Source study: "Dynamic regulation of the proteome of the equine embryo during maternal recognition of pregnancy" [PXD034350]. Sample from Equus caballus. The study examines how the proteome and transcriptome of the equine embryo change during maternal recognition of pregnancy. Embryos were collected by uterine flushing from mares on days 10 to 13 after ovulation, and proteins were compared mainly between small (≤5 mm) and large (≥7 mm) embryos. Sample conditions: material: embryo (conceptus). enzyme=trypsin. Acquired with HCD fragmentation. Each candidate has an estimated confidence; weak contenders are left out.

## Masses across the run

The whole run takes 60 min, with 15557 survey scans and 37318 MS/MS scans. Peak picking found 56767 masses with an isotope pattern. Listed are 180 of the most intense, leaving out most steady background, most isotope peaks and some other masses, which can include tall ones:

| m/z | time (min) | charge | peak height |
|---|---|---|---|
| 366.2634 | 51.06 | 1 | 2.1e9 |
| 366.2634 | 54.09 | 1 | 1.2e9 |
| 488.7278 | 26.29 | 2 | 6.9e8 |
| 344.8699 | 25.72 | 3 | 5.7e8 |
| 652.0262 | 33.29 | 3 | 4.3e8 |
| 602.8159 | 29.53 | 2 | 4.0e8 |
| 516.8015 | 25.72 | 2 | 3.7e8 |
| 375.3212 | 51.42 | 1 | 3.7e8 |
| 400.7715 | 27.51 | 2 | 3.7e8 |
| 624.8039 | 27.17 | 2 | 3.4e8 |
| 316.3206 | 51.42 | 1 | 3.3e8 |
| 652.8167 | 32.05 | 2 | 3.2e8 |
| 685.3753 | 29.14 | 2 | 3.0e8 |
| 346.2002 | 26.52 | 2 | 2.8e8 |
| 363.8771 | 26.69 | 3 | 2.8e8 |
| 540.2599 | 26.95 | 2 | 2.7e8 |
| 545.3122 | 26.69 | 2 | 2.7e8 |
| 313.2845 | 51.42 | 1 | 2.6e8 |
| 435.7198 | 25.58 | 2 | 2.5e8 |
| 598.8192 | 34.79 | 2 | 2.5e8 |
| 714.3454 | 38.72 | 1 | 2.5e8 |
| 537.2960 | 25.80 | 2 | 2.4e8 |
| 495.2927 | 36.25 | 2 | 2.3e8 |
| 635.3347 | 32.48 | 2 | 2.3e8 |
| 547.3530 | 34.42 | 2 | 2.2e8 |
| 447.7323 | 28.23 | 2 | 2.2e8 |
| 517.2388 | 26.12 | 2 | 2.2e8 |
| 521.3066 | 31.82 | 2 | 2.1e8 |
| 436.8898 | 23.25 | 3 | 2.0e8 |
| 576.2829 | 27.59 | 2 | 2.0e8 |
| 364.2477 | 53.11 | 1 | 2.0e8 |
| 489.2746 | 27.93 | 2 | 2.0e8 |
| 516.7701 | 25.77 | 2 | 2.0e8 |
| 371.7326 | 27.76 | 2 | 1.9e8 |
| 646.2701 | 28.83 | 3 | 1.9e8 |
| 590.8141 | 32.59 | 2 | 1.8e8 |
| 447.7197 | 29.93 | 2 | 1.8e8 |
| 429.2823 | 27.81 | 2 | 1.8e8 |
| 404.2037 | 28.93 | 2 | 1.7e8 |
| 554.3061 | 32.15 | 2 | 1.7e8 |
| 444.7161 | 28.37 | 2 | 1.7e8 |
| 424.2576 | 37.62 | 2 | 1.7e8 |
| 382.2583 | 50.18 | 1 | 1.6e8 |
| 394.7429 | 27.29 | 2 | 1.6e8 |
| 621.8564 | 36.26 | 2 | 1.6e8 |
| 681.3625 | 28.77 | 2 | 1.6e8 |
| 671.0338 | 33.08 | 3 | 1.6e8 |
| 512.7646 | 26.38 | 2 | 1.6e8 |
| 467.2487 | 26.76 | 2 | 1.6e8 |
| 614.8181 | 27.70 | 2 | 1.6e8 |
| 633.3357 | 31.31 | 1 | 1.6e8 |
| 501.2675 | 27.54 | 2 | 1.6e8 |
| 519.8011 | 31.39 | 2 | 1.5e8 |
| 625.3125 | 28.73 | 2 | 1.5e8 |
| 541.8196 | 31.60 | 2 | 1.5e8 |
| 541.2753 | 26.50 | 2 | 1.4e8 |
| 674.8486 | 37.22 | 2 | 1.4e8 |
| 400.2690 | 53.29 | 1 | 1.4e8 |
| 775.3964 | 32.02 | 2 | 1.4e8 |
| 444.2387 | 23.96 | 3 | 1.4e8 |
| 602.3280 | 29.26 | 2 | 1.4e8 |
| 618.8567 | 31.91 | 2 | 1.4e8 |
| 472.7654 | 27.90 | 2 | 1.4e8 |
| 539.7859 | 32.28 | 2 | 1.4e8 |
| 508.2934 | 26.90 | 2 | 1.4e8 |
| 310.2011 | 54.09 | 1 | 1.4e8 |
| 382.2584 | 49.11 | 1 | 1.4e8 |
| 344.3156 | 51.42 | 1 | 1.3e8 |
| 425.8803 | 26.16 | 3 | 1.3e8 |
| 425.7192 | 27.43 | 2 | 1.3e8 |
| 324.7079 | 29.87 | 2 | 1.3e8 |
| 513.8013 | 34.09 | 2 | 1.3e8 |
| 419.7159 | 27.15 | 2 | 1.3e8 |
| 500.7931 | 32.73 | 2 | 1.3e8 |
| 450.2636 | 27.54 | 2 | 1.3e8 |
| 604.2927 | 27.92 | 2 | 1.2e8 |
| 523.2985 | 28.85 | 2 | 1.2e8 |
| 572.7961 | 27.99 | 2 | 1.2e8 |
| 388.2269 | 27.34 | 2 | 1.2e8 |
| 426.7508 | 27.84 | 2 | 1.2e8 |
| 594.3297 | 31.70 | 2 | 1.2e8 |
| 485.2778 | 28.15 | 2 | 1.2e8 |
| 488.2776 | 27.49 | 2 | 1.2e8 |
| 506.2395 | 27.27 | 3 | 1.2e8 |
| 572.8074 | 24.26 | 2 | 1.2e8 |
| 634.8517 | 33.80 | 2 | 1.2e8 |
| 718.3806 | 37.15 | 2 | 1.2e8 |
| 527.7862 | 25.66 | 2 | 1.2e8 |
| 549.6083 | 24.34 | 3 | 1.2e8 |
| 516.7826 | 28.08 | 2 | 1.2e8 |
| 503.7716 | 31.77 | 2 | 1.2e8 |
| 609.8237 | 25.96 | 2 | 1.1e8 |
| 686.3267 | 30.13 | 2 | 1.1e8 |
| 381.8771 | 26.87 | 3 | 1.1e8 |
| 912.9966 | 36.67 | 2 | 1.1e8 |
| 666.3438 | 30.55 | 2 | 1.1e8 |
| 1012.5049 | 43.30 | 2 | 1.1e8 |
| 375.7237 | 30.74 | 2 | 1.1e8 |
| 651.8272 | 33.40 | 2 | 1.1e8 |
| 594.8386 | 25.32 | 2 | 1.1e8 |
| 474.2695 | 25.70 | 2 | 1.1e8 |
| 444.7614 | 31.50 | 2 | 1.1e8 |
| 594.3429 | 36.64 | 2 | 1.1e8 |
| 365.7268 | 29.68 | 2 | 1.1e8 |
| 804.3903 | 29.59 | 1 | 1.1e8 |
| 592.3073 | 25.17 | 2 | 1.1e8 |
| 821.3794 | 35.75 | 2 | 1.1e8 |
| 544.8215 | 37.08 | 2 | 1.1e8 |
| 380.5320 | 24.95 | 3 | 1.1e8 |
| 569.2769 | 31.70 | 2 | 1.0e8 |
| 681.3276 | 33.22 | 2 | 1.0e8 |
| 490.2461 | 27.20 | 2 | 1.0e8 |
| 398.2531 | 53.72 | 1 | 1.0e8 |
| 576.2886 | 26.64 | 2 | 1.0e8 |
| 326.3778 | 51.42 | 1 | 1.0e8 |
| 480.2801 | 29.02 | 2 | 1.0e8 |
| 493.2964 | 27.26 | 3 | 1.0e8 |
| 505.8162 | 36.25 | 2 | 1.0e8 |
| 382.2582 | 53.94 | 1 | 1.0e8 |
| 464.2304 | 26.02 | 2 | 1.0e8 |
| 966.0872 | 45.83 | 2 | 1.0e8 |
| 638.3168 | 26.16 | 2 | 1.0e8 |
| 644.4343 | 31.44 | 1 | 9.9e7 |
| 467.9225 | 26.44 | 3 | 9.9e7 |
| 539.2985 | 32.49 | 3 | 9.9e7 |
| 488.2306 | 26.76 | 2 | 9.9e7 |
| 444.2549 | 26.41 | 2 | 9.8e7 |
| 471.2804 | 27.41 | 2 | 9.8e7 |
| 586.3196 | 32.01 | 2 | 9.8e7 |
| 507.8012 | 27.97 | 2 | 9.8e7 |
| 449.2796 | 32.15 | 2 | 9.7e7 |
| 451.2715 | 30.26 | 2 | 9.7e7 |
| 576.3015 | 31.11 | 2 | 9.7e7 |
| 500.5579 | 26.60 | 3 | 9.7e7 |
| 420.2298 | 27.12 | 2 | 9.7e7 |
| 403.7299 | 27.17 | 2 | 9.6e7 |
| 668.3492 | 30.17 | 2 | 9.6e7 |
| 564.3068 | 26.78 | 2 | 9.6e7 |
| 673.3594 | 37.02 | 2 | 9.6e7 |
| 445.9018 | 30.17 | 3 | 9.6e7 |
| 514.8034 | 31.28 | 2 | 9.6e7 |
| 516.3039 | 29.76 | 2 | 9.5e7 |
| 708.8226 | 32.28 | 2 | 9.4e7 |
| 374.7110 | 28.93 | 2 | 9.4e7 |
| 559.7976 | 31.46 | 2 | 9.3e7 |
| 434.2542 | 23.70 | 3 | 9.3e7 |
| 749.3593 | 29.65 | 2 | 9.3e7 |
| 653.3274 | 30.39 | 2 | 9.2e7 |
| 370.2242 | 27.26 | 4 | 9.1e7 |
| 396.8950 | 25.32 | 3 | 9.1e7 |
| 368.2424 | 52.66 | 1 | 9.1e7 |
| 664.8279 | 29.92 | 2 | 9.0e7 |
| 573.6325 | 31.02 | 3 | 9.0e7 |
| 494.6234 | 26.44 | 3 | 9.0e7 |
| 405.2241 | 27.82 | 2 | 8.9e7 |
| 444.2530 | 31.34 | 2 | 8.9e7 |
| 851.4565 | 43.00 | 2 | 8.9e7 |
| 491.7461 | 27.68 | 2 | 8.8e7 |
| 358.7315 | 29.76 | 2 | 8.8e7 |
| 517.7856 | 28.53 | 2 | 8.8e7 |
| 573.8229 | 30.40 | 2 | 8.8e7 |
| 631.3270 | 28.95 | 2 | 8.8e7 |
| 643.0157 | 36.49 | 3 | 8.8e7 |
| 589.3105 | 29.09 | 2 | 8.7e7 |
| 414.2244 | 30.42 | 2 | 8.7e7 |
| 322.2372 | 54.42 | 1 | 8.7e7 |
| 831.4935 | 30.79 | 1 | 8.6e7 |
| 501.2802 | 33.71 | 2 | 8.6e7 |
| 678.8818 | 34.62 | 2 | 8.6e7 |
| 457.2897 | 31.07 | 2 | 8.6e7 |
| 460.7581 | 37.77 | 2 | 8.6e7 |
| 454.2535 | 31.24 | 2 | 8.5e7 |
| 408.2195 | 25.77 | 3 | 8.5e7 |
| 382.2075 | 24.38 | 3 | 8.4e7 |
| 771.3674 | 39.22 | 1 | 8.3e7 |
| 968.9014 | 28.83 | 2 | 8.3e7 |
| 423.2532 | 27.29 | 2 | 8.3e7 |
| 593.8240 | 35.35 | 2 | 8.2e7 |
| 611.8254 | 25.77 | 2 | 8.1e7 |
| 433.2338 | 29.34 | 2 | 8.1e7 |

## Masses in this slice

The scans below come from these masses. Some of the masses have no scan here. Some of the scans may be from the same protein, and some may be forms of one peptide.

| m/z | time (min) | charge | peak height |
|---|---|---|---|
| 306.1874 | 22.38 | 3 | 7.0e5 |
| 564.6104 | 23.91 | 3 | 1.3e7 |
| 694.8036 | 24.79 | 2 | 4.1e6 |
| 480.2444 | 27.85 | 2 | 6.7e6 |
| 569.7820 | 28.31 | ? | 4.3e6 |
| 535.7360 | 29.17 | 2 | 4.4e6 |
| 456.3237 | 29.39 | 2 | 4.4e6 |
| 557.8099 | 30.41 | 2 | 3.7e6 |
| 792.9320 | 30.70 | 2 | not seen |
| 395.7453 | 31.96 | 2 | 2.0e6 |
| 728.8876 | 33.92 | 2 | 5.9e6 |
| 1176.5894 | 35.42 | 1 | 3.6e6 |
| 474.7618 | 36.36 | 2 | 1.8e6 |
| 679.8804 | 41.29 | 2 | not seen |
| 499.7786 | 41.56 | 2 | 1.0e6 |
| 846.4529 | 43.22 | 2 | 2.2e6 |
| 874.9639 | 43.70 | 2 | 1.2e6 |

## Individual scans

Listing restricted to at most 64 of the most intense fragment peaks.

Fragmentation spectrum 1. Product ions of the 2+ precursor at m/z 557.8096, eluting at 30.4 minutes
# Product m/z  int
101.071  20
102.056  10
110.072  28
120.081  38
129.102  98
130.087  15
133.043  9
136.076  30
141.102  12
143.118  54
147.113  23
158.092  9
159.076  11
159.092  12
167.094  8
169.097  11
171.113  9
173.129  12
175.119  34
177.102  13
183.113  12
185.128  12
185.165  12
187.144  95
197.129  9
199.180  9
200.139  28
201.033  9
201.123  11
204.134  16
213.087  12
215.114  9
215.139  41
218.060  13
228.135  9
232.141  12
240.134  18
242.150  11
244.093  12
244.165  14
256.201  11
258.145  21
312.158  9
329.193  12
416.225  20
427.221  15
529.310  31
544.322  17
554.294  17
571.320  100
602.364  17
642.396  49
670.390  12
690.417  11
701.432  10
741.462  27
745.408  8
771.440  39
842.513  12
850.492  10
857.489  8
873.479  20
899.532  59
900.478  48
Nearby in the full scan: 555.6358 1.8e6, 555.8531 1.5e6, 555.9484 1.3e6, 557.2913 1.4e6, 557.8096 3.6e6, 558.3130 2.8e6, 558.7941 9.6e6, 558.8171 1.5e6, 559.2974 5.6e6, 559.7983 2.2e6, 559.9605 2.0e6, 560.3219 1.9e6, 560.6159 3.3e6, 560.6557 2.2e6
Best match: TLETVPLE[Carbamidomethyl]R
Reliability: fair
Other possibilities: none
Matched peaks: 102.056 immonium E; 158.092 y1-NH3; 175.119 y1; 187.144 a2; 197.129 b2-H2O; 215.139 b2; 427.221 b4-H2O; 554.294 y4-NH3; 571.320 y4; 670.390 y5; 771.440 y6; 900.478 y7

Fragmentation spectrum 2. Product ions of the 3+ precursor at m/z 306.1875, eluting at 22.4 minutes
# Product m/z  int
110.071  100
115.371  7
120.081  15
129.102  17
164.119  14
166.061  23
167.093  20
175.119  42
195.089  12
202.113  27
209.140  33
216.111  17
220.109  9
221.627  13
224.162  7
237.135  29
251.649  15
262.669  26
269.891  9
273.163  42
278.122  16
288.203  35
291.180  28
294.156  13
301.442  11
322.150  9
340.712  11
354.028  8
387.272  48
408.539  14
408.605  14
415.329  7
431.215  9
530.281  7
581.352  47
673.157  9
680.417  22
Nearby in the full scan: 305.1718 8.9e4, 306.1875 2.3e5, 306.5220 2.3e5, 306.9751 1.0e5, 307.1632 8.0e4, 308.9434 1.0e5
Best match: VHVGHVLR
Reliability: firm
Other possibilities: none
Matched peaks: 110.071 immonium H; 167.093 int(GH-CO); 175.119 y1; 195.089 int(GH); 209.140 a2; 237.135 b2; 262.669 y4^2+; 273.163 y7^3+; 288.203 y2; 291.180 y5^2+; 294.156 int(HVG); 340.712 y6^2+; 387.272 y3; 431.215 int(HVGH); 530.281 b5; 581.352 y5; 680.417 y6

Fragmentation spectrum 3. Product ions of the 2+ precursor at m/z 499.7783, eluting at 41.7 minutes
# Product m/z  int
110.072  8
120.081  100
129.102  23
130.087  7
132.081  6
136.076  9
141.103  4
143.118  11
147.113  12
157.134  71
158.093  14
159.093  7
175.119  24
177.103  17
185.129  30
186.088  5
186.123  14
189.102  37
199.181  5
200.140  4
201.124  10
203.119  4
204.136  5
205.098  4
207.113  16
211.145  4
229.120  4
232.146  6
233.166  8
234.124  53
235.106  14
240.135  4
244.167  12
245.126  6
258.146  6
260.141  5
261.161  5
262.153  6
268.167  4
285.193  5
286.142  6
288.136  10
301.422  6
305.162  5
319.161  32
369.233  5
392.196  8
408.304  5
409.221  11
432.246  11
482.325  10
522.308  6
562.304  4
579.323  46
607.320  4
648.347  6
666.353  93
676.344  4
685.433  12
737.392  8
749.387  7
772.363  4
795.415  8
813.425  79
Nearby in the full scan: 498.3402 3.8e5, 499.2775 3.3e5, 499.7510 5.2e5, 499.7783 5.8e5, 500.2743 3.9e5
Best match: ALFSGLFSR as its M+1 isotope
Reliability: firm
Other possibilities: none
Matched peaks: 120.081 immonium F; 157.134 a2; 158.093 y1-NH3; 175.119 y1; 185.129 b2; 207.113 int(FS-CO); 233.166 int(LF-CO); 235.106 int(FS); 240.135 int(SGL-H2O); 245.126 y2-NH3; 258.146 int(SGL); 261.161 int(LF); 262.153 y2; 392.196 y3-NH3; 409.221 y3; 522.308 y4; 562.304 y5-NH3; 579.323 y5; 648.347 y6-H2O; 666.353 y6; 795.415 y7-H2O; 813.425 y7

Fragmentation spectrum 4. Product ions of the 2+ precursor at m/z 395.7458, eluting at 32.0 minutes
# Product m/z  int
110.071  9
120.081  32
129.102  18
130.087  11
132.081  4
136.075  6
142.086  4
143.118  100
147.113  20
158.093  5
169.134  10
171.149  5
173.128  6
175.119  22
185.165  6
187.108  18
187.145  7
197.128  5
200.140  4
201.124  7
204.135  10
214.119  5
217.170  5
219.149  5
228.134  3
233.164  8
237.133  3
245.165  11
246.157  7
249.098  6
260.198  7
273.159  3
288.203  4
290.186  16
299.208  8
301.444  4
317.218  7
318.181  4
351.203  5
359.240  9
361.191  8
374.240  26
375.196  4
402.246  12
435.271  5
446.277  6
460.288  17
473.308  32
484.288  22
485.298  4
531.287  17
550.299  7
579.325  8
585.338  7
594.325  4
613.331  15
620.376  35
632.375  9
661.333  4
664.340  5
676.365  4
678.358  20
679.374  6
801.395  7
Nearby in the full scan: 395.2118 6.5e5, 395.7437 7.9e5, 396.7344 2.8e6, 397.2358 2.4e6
Best match: [Carbamidomethyl]-LFVGGIK
Reliability: tentative
Other possibilities: [Carbamidomethyl]-IFVGGIK (speculative)
Mass alone cannot separate the I and L versions.
Matched peaks under the best match: 120.081 immonium F; 129.102 y1-H2O; 130.087 y1-NH3; 143.118 a1; 147.113 y1; 214.119 int(VGG); 228.134 int(GGI); 260.198 y2; 290.186 a2; 299.208 y3-H2O; 317.218 y3; 318.181 b2; 374.240 y4; 473.308 y5; 531.287 b5; 620.376 y6

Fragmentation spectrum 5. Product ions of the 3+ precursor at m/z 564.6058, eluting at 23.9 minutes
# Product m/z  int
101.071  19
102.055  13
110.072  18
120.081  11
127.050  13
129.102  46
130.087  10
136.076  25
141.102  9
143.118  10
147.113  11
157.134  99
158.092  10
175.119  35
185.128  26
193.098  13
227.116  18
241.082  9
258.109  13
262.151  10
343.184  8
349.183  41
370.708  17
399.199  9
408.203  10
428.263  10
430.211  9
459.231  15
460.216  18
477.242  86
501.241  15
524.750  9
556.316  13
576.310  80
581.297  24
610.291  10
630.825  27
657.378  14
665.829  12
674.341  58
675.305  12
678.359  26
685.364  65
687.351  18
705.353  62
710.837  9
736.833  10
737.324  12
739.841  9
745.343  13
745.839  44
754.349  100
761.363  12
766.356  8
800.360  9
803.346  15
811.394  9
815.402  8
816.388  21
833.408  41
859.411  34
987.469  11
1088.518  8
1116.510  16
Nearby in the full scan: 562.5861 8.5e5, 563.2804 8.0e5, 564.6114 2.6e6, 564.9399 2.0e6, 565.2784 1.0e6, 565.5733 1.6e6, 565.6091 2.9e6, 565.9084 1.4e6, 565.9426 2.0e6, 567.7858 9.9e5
Best match: unknown

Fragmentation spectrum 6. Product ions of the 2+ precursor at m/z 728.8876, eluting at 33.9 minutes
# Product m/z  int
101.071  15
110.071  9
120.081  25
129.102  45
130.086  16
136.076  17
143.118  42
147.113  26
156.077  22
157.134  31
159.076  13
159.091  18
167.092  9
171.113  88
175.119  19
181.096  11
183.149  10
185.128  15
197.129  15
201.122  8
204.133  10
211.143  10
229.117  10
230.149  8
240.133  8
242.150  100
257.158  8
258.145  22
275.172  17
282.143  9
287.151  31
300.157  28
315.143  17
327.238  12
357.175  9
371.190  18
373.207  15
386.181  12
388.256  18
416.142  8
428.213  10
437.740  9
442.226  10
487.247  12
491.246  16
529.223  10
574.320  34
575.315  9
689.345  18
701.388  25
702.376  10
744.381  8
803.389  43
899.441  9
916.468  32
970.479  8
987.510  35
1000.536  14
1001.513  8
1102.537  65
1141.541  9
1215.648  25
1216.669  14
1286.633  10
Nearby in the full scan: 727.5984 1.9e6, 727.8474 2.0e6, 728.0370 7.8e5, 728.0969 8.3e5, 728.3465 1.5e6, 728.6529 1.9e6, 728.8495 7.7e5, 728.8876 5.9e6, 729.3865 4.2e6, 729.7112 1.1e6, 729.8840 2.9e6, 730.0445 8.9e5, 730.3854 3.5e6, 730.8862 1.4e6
Best match: VAAIDALNDGELQK
Reliability: firm
Other possibilities: none
Matched peaks: 101.071 immonium Q; 129.102 y1-H2O; 130.086 y1-NH3; 143.118 a2; 147.113 y1; 157.134 int(AI-CO); 171.113 b2; 185.128 int(AI); 201.122 int(ID-CO); 229.117 int(ID); 242.150 b3; 257.158 y2-H2O; 258.145 y2-NH3; 275.172 y2; 300.157 int(AID); 371.190 int(ELQ); 388.256 y3; 416.142 int(NDGE); 428.213 int(GELQ); 574.320 y5; 689.345 y6; 803.389 y7; 899.441 y8-NH3; 916.468 y8; 970.479 y9-NH3; 987.510 y9; 1102.537 y10

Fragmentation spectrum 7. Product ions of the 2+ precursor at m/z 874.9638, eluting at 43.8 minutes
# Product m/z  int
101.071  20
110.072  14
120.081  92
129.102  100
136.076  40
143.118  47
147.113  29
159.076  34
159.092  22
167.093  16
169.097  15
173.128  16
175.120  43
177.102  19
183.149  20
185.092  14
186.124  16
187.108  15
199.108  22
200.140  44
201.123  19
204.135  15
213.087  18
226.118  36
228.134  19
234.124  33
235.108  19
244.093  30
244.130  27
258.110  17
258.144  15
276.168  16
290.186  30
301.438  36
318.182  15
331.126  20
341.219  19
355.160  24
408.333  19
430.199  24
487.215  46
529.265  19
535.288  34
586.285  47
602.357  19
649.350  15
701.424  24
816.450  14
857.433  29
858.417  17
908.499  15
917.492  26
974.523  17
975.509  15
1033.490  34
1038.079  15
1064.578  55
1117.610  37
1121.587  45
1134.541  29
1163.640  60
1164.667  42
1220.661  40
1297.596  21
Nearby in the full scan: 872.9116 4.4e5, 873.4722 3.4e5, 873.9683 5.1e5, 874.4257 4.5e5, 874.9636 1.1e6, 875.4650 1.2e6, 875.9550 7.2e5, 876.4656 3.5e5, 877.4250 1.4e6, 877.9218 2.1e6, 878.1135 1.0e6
Best match: [Carbamidomethyl]-VSENVVFTDVNSILR
Reliability: fair
Other possibilities: VSE[Carbamidomethyl]NVVFTDVNSILR (speculative)
Same sequence; the site is what is uncertain.
Matched peaks under the best match: 120.081 immonium F; 129.102 a1; 175.120 y1; 226.118 b2-H2O; 244.130 b2; 331.126 int(SEN); 355.160 b3-H2O; 487.215 b4; 586.285 b5; 602.357 y5; 701.424 y6; 816.450 y7; 917.492 y8; 1064.578 y9; 1163.640 y10

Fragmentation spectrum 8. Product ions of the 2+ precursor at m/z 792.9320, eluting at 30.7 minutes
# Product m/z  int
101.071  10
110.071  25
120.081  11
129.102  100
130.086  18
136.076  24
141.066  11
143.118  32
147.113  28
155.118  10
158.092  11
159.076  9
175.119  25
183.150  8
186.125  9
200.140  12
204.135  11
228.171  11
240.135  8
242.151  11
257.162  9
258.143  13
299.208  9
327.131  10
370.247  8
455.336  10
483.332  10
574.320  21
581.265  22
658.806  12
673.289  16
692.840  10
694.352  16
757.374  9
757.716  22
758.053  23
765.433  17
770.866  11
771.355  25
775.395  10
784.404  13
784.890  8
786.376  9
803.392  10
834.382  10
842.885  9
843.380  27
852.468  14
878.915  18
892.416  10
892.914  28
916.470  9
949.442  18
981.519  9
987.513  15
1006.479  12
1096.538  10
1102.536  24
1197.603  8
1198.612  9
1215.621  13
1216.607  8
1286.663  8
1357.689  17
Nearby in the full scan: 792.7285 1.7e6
Against scan 6, the neutral mass is about 128.09 Da heavier. Shared peaks include scan 6's y1, y5, y7, y8, y9 and y10. Shifted by that mass: scan 6's b2 to 299.208 (b3 here), b3 to 370.247 (b4 here).
Best match: KVAAIDALNDGELQK
Reliability: firm
Other possibilities: none
Matched peaks: 101.071 immonium Q; 129.102 y1-H2O; 130.086 y1-NH3; 147.113 y1; 228.171 b2; 242.151 int(VAA); 257.162 y2-H2O; 258.143 y2-NH3; 299.208 b3; 370.247 b4; 455.336 a5; 483.332 b5; 574.320 y5; 803.392 y7; 916.470 y8; 987.513 y9; 1102.536 y10; 1197.603 b12; 1198.612 y11-NH3; 1215.621 y11; 1286.663 y12; 1357.689 y13

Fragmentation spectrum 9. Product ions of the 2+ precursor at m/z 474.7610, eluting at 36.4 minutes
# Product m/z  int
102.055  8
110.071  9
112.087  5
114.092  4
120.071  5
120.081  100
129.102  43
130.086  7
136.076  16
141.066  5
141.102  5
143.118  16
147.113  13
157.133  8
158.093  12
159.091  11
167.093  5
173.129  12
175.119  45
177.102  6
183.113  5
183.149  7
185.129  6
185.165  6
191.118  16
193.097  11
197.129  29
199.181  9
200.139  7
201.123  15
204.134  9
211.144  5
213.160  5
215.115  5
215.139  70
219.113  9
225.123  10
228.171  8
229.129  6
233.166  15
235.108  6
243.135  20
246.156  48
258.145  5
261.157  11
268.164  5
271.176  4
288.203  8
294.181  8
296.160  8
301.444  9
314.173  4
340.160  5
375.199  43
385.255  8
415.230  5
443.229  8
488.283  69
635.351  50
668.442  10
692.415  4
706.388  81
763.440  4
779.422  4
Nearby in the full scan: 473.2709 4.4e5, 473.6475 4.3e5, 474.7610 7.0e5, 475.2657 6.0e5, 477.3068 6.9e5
Best match: ELAFLEAR
Reliability: firm
Other possibilities: none
Matched peaks: 102.055 a1; 112.087 immonium R-NH3; 120.081 immonium F; 157.133 int(LA-CO); 158.093 y1-NH3; 175.119 y1; 185.129 int(LA); 191.118 int(AF-CO); 215.139 a2; 219.113 int(AF); 225.123 b2-H2O; 229.129 y2-NH3; 243.135 b2; 246.156 y2; 296.160 b3-H2O; 314.173 b3; 375.199 y3; 443.229 b4-H2O; 488.283 y4; 635.351 y5; 706.388 y6

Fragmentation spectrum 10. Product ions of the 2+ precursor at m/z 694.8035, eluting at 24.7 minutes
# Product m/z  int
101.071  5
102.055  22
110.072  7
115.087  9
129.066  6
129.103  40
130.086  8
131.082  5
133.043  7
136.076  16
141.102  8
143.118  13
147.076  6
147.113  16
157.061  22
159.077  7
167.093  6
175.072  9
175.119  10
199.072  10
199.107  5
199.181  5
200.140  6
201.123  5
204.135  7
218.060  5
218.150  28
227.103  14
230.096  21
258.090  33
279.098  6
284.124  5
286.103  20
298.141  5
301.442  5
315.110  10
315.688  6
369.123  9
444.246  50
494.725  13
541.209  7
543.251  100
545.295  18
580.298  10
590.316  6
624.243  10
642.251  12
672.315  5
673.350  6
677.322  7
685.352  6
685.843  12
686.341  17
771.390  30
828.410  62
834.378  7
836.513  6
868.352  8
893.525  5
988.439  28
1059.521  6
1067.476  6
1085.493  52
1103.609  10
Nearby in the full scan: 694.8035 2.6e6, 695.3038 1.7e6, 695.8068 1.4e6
Best match: SSEPC[Carbamidomethyl]GPETPEAK
Reliability: firm
Other possibilities: none
Matched peaks: 102.055 immonium E; 129.103 y1-H2O; 130.086 y1-NH3; 133.043 immonium C(cam); 147.076 a2; 147.113 y1; 157.061 b2-H2O; 175.072 b2; 199.107 int(TP); 200.140 y2-H2O; 201.123 y2-NH3; 218.060 int(C[Carbamidomethyl]G); 218.150 y2; 227.103 int(EP); 230.096 int(PC[Carbamidomethyl]-CO); 258.090 int(PC[Carbamidomethyl]); 284.124 int(GPE); 286.103 b3-H2O; 298.141 int(PEA); 315.110 int(PC[Carbamidomethyl]G); 444.246 y4; 494.725 y9^2+; 541.209 int(PC[Carbamidomethyl]GPE); 543.251 y10^2+; 545.295 y5; 771.390 y7; 828.410 y8; 988.439 y9; 1067.476 y10-H2O; 1085.493 y10

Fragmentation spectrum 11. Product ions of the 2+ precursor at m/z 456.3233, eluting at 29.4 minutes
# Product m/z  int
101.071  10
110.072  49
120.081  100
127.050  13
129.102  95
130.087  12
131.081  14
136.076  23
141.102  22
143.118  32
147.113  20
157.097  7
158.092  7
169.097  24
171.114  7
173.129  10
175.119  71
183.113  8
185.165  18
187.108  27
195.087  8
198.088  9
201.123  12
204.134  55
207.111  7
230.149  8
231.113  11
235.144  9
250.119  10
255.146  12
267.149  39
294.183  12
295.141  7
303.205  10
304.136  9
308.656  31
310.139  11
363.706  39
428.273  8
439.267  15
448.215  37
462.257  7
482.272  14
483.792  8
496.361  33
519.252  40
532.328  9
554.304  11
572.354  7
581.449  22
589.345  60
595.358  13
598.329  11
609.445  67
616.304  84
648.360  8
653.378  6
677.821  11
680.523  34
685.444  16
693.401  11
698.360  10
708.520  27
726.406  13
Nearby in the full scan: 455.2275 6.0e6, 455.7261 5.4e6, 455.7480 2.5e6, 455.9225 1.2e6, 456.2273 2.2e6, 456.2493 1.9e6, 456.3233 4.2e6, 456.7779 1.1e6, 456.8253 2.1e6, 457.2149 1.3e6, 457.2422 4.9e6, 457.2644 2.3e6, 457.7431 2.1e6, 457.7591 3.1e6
Best match: LRLILVGK
Reliability: speculative
Other possibilities: LRIILVGK (speculative); LRILLVGK (speculative)
Mass alone cannot separate the I and L versions.
Matched peaks under the best match: 129.102 y1-H2O; 130.087 y1-NH3; 147.113 y1; 187.108 y2-NH3; 204.134 y2; 303.205 y3; 496.361 b4; 581.449 a5; 609.445 b5; 680.523 a6; 708.520 b6

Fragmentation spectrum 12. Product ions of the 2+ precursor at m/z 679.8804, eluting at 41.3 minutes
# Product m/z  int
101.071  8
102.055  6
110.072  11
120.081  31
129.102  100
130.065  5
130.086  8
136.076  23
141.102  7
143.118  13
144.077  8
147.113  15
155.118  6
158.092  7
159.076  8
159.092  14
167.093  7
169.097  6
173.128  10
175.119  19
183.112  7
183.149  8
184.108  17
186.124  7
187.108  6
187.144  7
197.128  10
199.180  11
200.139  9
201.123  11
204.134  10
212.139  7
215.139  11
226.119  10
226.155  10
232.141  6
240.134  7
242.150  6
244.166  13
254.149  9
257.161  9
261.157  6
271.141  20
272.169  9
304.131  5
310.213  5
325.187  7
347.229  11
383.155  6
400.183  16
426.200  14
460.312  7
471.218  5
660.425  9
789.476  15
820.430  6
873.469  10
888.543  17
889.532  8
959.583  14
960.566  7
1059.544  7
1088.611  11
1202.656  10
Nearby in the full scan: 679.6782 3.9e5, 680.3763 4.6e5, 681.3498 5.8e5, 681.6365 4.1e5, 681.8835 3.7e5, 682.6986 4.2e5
Best match: [Carbamidomethyl]-VNEAVESLLSLK
Reliability: good
Other possibilities: none
Matched peaks: 102.055 immonium E; 129.102 a1; 130.086 y1-NH3; 147.113 y1; 271.141 b2; 347.229 y3; 383.155 b3-NH3; 400.183 b3; 460.312 y4; 471.218 b4; 660.425 y6; 789.476 y7; 888.543 y8; 959.583 y9; 1088.611 y10; 1202.656 y11

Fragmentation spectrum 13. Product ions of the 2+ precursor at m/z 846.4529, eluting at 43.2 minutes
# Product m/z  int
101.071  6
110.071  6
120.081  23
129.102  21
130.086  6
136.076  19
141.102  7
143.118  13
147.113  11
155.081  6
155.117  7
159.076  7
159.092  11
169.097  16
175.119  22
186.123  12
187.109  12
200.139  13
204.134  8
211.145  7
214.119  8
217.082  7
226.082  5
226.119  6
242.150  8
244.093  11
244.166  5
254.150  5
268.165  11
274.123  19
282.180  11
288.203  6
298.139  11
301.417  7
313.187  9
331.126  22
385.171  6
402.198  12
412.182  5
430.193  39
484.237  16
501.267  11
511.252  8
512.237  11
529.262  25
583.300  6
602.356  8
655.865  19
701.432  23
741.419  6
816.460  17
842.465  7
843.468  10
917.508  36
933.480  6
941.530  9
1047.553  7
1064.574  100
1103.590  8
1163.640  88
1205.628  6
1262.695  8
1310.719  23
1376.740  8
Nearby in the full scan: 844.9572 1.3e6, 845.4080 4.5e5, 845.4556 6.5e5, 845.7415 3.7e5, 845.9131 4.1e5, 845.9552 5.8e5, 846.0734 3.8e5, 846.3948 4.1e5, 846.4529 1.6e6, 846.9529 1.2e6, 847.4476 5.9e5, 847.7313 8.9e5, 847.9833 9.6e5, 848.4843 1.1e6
Best match: VSENVVFTDVNSILR
Reliability: firm
Other possibilities: none
Matched peaks: 120.081 immonium F; 169.097 b2-H2O; 175.119 y1; 186.123 int(NV-CO); 187.109 b2; 214.119 int(NV); 217.082 int(SE); 226.082 int(EN-H2O); 244.093 int(EN); 288.203 y2; 298.139 b3-H2O; 313.187 int(NVV); 331.126 int(SEN); 402.198 a4; 412.182 b4-H2O; 430.193 b4; 501.267 a5; 511.252 b5-H2O; 512.237 b5-NH3; 529.262 b5; 602.356 y5; 701.432 y6; 816.460 y7; 917.508 y8; 1047.553 y9-NH3; 1064.574 y9; 1163.640 y10; 1262.695 y11; 1376.740 y12

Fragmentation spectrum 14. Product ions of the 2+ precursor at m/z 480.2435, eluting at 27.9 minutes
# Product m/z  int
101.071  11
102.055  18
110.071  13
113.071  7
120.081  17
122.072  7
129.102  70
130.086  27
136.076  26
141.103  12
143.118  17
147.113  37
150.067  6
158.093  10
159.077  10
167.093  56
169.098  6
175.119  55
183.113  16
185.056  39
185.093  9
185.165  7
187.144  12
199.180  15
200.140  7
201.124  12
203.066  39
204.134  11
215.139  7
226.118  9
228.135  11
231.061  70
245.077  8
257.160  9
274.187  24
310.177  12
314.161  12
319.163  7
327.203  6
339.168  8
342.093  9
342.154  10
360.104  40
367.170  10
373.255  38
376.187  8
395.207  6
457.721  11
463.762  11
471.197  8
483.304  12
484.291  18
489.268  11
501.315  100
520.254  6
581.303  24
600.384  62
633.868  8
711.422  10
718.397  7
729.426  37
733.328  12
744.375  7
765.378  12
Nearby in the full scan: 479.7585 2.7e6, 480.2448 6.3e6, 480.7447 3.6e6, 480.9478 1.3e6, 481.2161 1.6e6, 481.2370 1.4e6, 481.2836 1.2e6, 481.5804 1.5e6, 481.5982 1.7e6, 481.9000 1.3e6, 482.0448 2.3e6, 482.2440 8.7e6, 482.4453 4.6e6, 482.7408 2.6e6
Best match: DDEVQVVR
Reliability: firm
Other possibilities: none
Matched peaks: 101.071 immonium Q; 102.055 immonium E; 158.093 y1-NH3; 175.119 y1; 200.140 int(VQ-CO); 203.066 a2; 228.135 int(VQ); 231.061 b2; 245.077 int(DE); 257.160 y2-NH3; 274.187 y2; 327.203 int(VQV); 342.093 b3-H2O; 360.104 b3; 373.255 y3; 483.304 y4-H2O; 484.291 y4-NH3; 501.315 y4; 600.384 y5; 711.422 y6-H2O; 729.426 y6

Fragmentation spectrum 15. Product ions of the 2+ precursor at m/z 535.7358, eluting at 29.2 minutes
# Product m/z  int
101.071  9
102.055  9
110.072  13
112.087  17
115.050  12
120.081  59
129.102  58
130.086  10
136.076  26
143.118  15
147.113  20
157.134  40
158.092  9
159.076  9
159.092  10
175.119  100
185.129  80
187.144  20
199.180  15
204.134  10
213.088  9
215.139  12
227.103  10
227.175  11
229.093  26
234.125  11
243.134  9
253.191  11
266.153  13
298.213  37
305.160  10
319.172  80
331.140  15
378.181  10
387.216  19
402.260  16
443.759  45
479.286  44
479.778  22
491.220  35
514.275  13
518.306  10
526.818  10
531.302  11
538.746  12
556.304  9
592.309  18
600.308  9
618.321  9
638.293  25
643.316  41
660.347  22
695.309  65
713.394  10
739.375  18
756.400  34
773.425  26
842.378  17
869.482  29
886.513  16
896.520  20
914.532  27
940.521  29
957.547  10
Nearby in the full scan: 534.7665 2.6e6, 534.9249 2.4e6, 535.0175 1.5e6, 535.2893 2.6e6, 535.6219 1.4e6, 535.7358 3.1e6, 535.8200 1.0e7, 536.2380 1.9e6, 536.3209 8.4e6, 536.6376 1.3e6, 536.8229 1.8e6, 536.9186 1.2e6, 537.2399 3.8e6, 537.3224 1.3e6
Best match: no peptide assigned

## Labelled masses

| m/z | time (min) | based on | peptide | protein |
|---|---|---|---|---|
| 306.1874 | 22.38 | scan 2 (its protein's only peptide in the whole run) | VHVGHVLR | SLC4A1AP (rests on one peptide) |
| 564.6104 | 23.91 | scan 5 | unknown | - |
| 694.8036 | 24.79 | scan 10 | SSEPC[Carbamidomethyl]GPETPEAK | EPRS1 |
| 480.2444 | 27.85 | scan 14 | DDEVQVVR | RPL26 |
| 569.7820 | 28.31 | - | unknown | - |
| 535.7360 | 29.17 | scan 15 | unknown | - |
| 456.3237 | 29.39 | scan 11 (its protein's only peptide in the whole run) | LRLILVGK (I or L uncertain) | GIMAP6 (rests on one peptide) |
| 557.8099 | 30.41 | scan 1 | TLETVPLE[Carbamidomethyl]R (uncertain) | HNRNPA2B1, if the peptide is right |
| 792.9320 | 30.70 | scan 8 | KVAAIDALNDGELQK | Hsc70-interacting protein-like protein (A0A3Q2HLY5) |
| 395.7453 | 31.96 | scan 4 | [Carbamidomethyl]-LFVGGIK (I or L uncertain) | HNRNPA2B1 |
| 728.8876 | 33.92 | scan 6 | VAAIDALNDGELQK | Hsc70-interacting protein-like protein (A0A3Q2HLY5) |
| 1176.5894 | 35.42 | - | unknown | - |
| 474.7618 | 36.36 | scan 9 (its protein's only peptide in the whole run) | ELAFLEAR | PCYT2 (rests on one peptide) |
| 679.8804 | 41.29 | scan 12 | [Carbamidomethyl]-VNEAVESLLSLK | EPRS1 |
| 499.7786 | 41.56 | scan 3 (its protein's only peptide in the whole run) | ALFSGLFSR as its M+1 isotope | HSD17B7 (rests on one peptide) |
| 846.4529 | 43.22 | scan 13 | VSENVVFTDVNSILR | EPRS1 |
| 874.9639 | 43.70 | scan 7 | [Carbamidomethyl]-VSENVVFTDVNSILR (uncertain) | EPRS1, if the peptide is right |

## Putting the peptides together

- Scans 6 and 8: 2 peptides of Hsc70-interacting protein-like protein (A0A3Q2HLY5). These scans cover residues 118-132 of its 369 residues.
- Scans 10, 12 and 13: 3 peptides of Bifunctional glutamate/proline--tRNA ligase (EPRS1, A0A3Q2LSB2). These scans cover residues 42-56, 857-868 and 897-909 of its 1519 residues. Scan 7 may belong here too.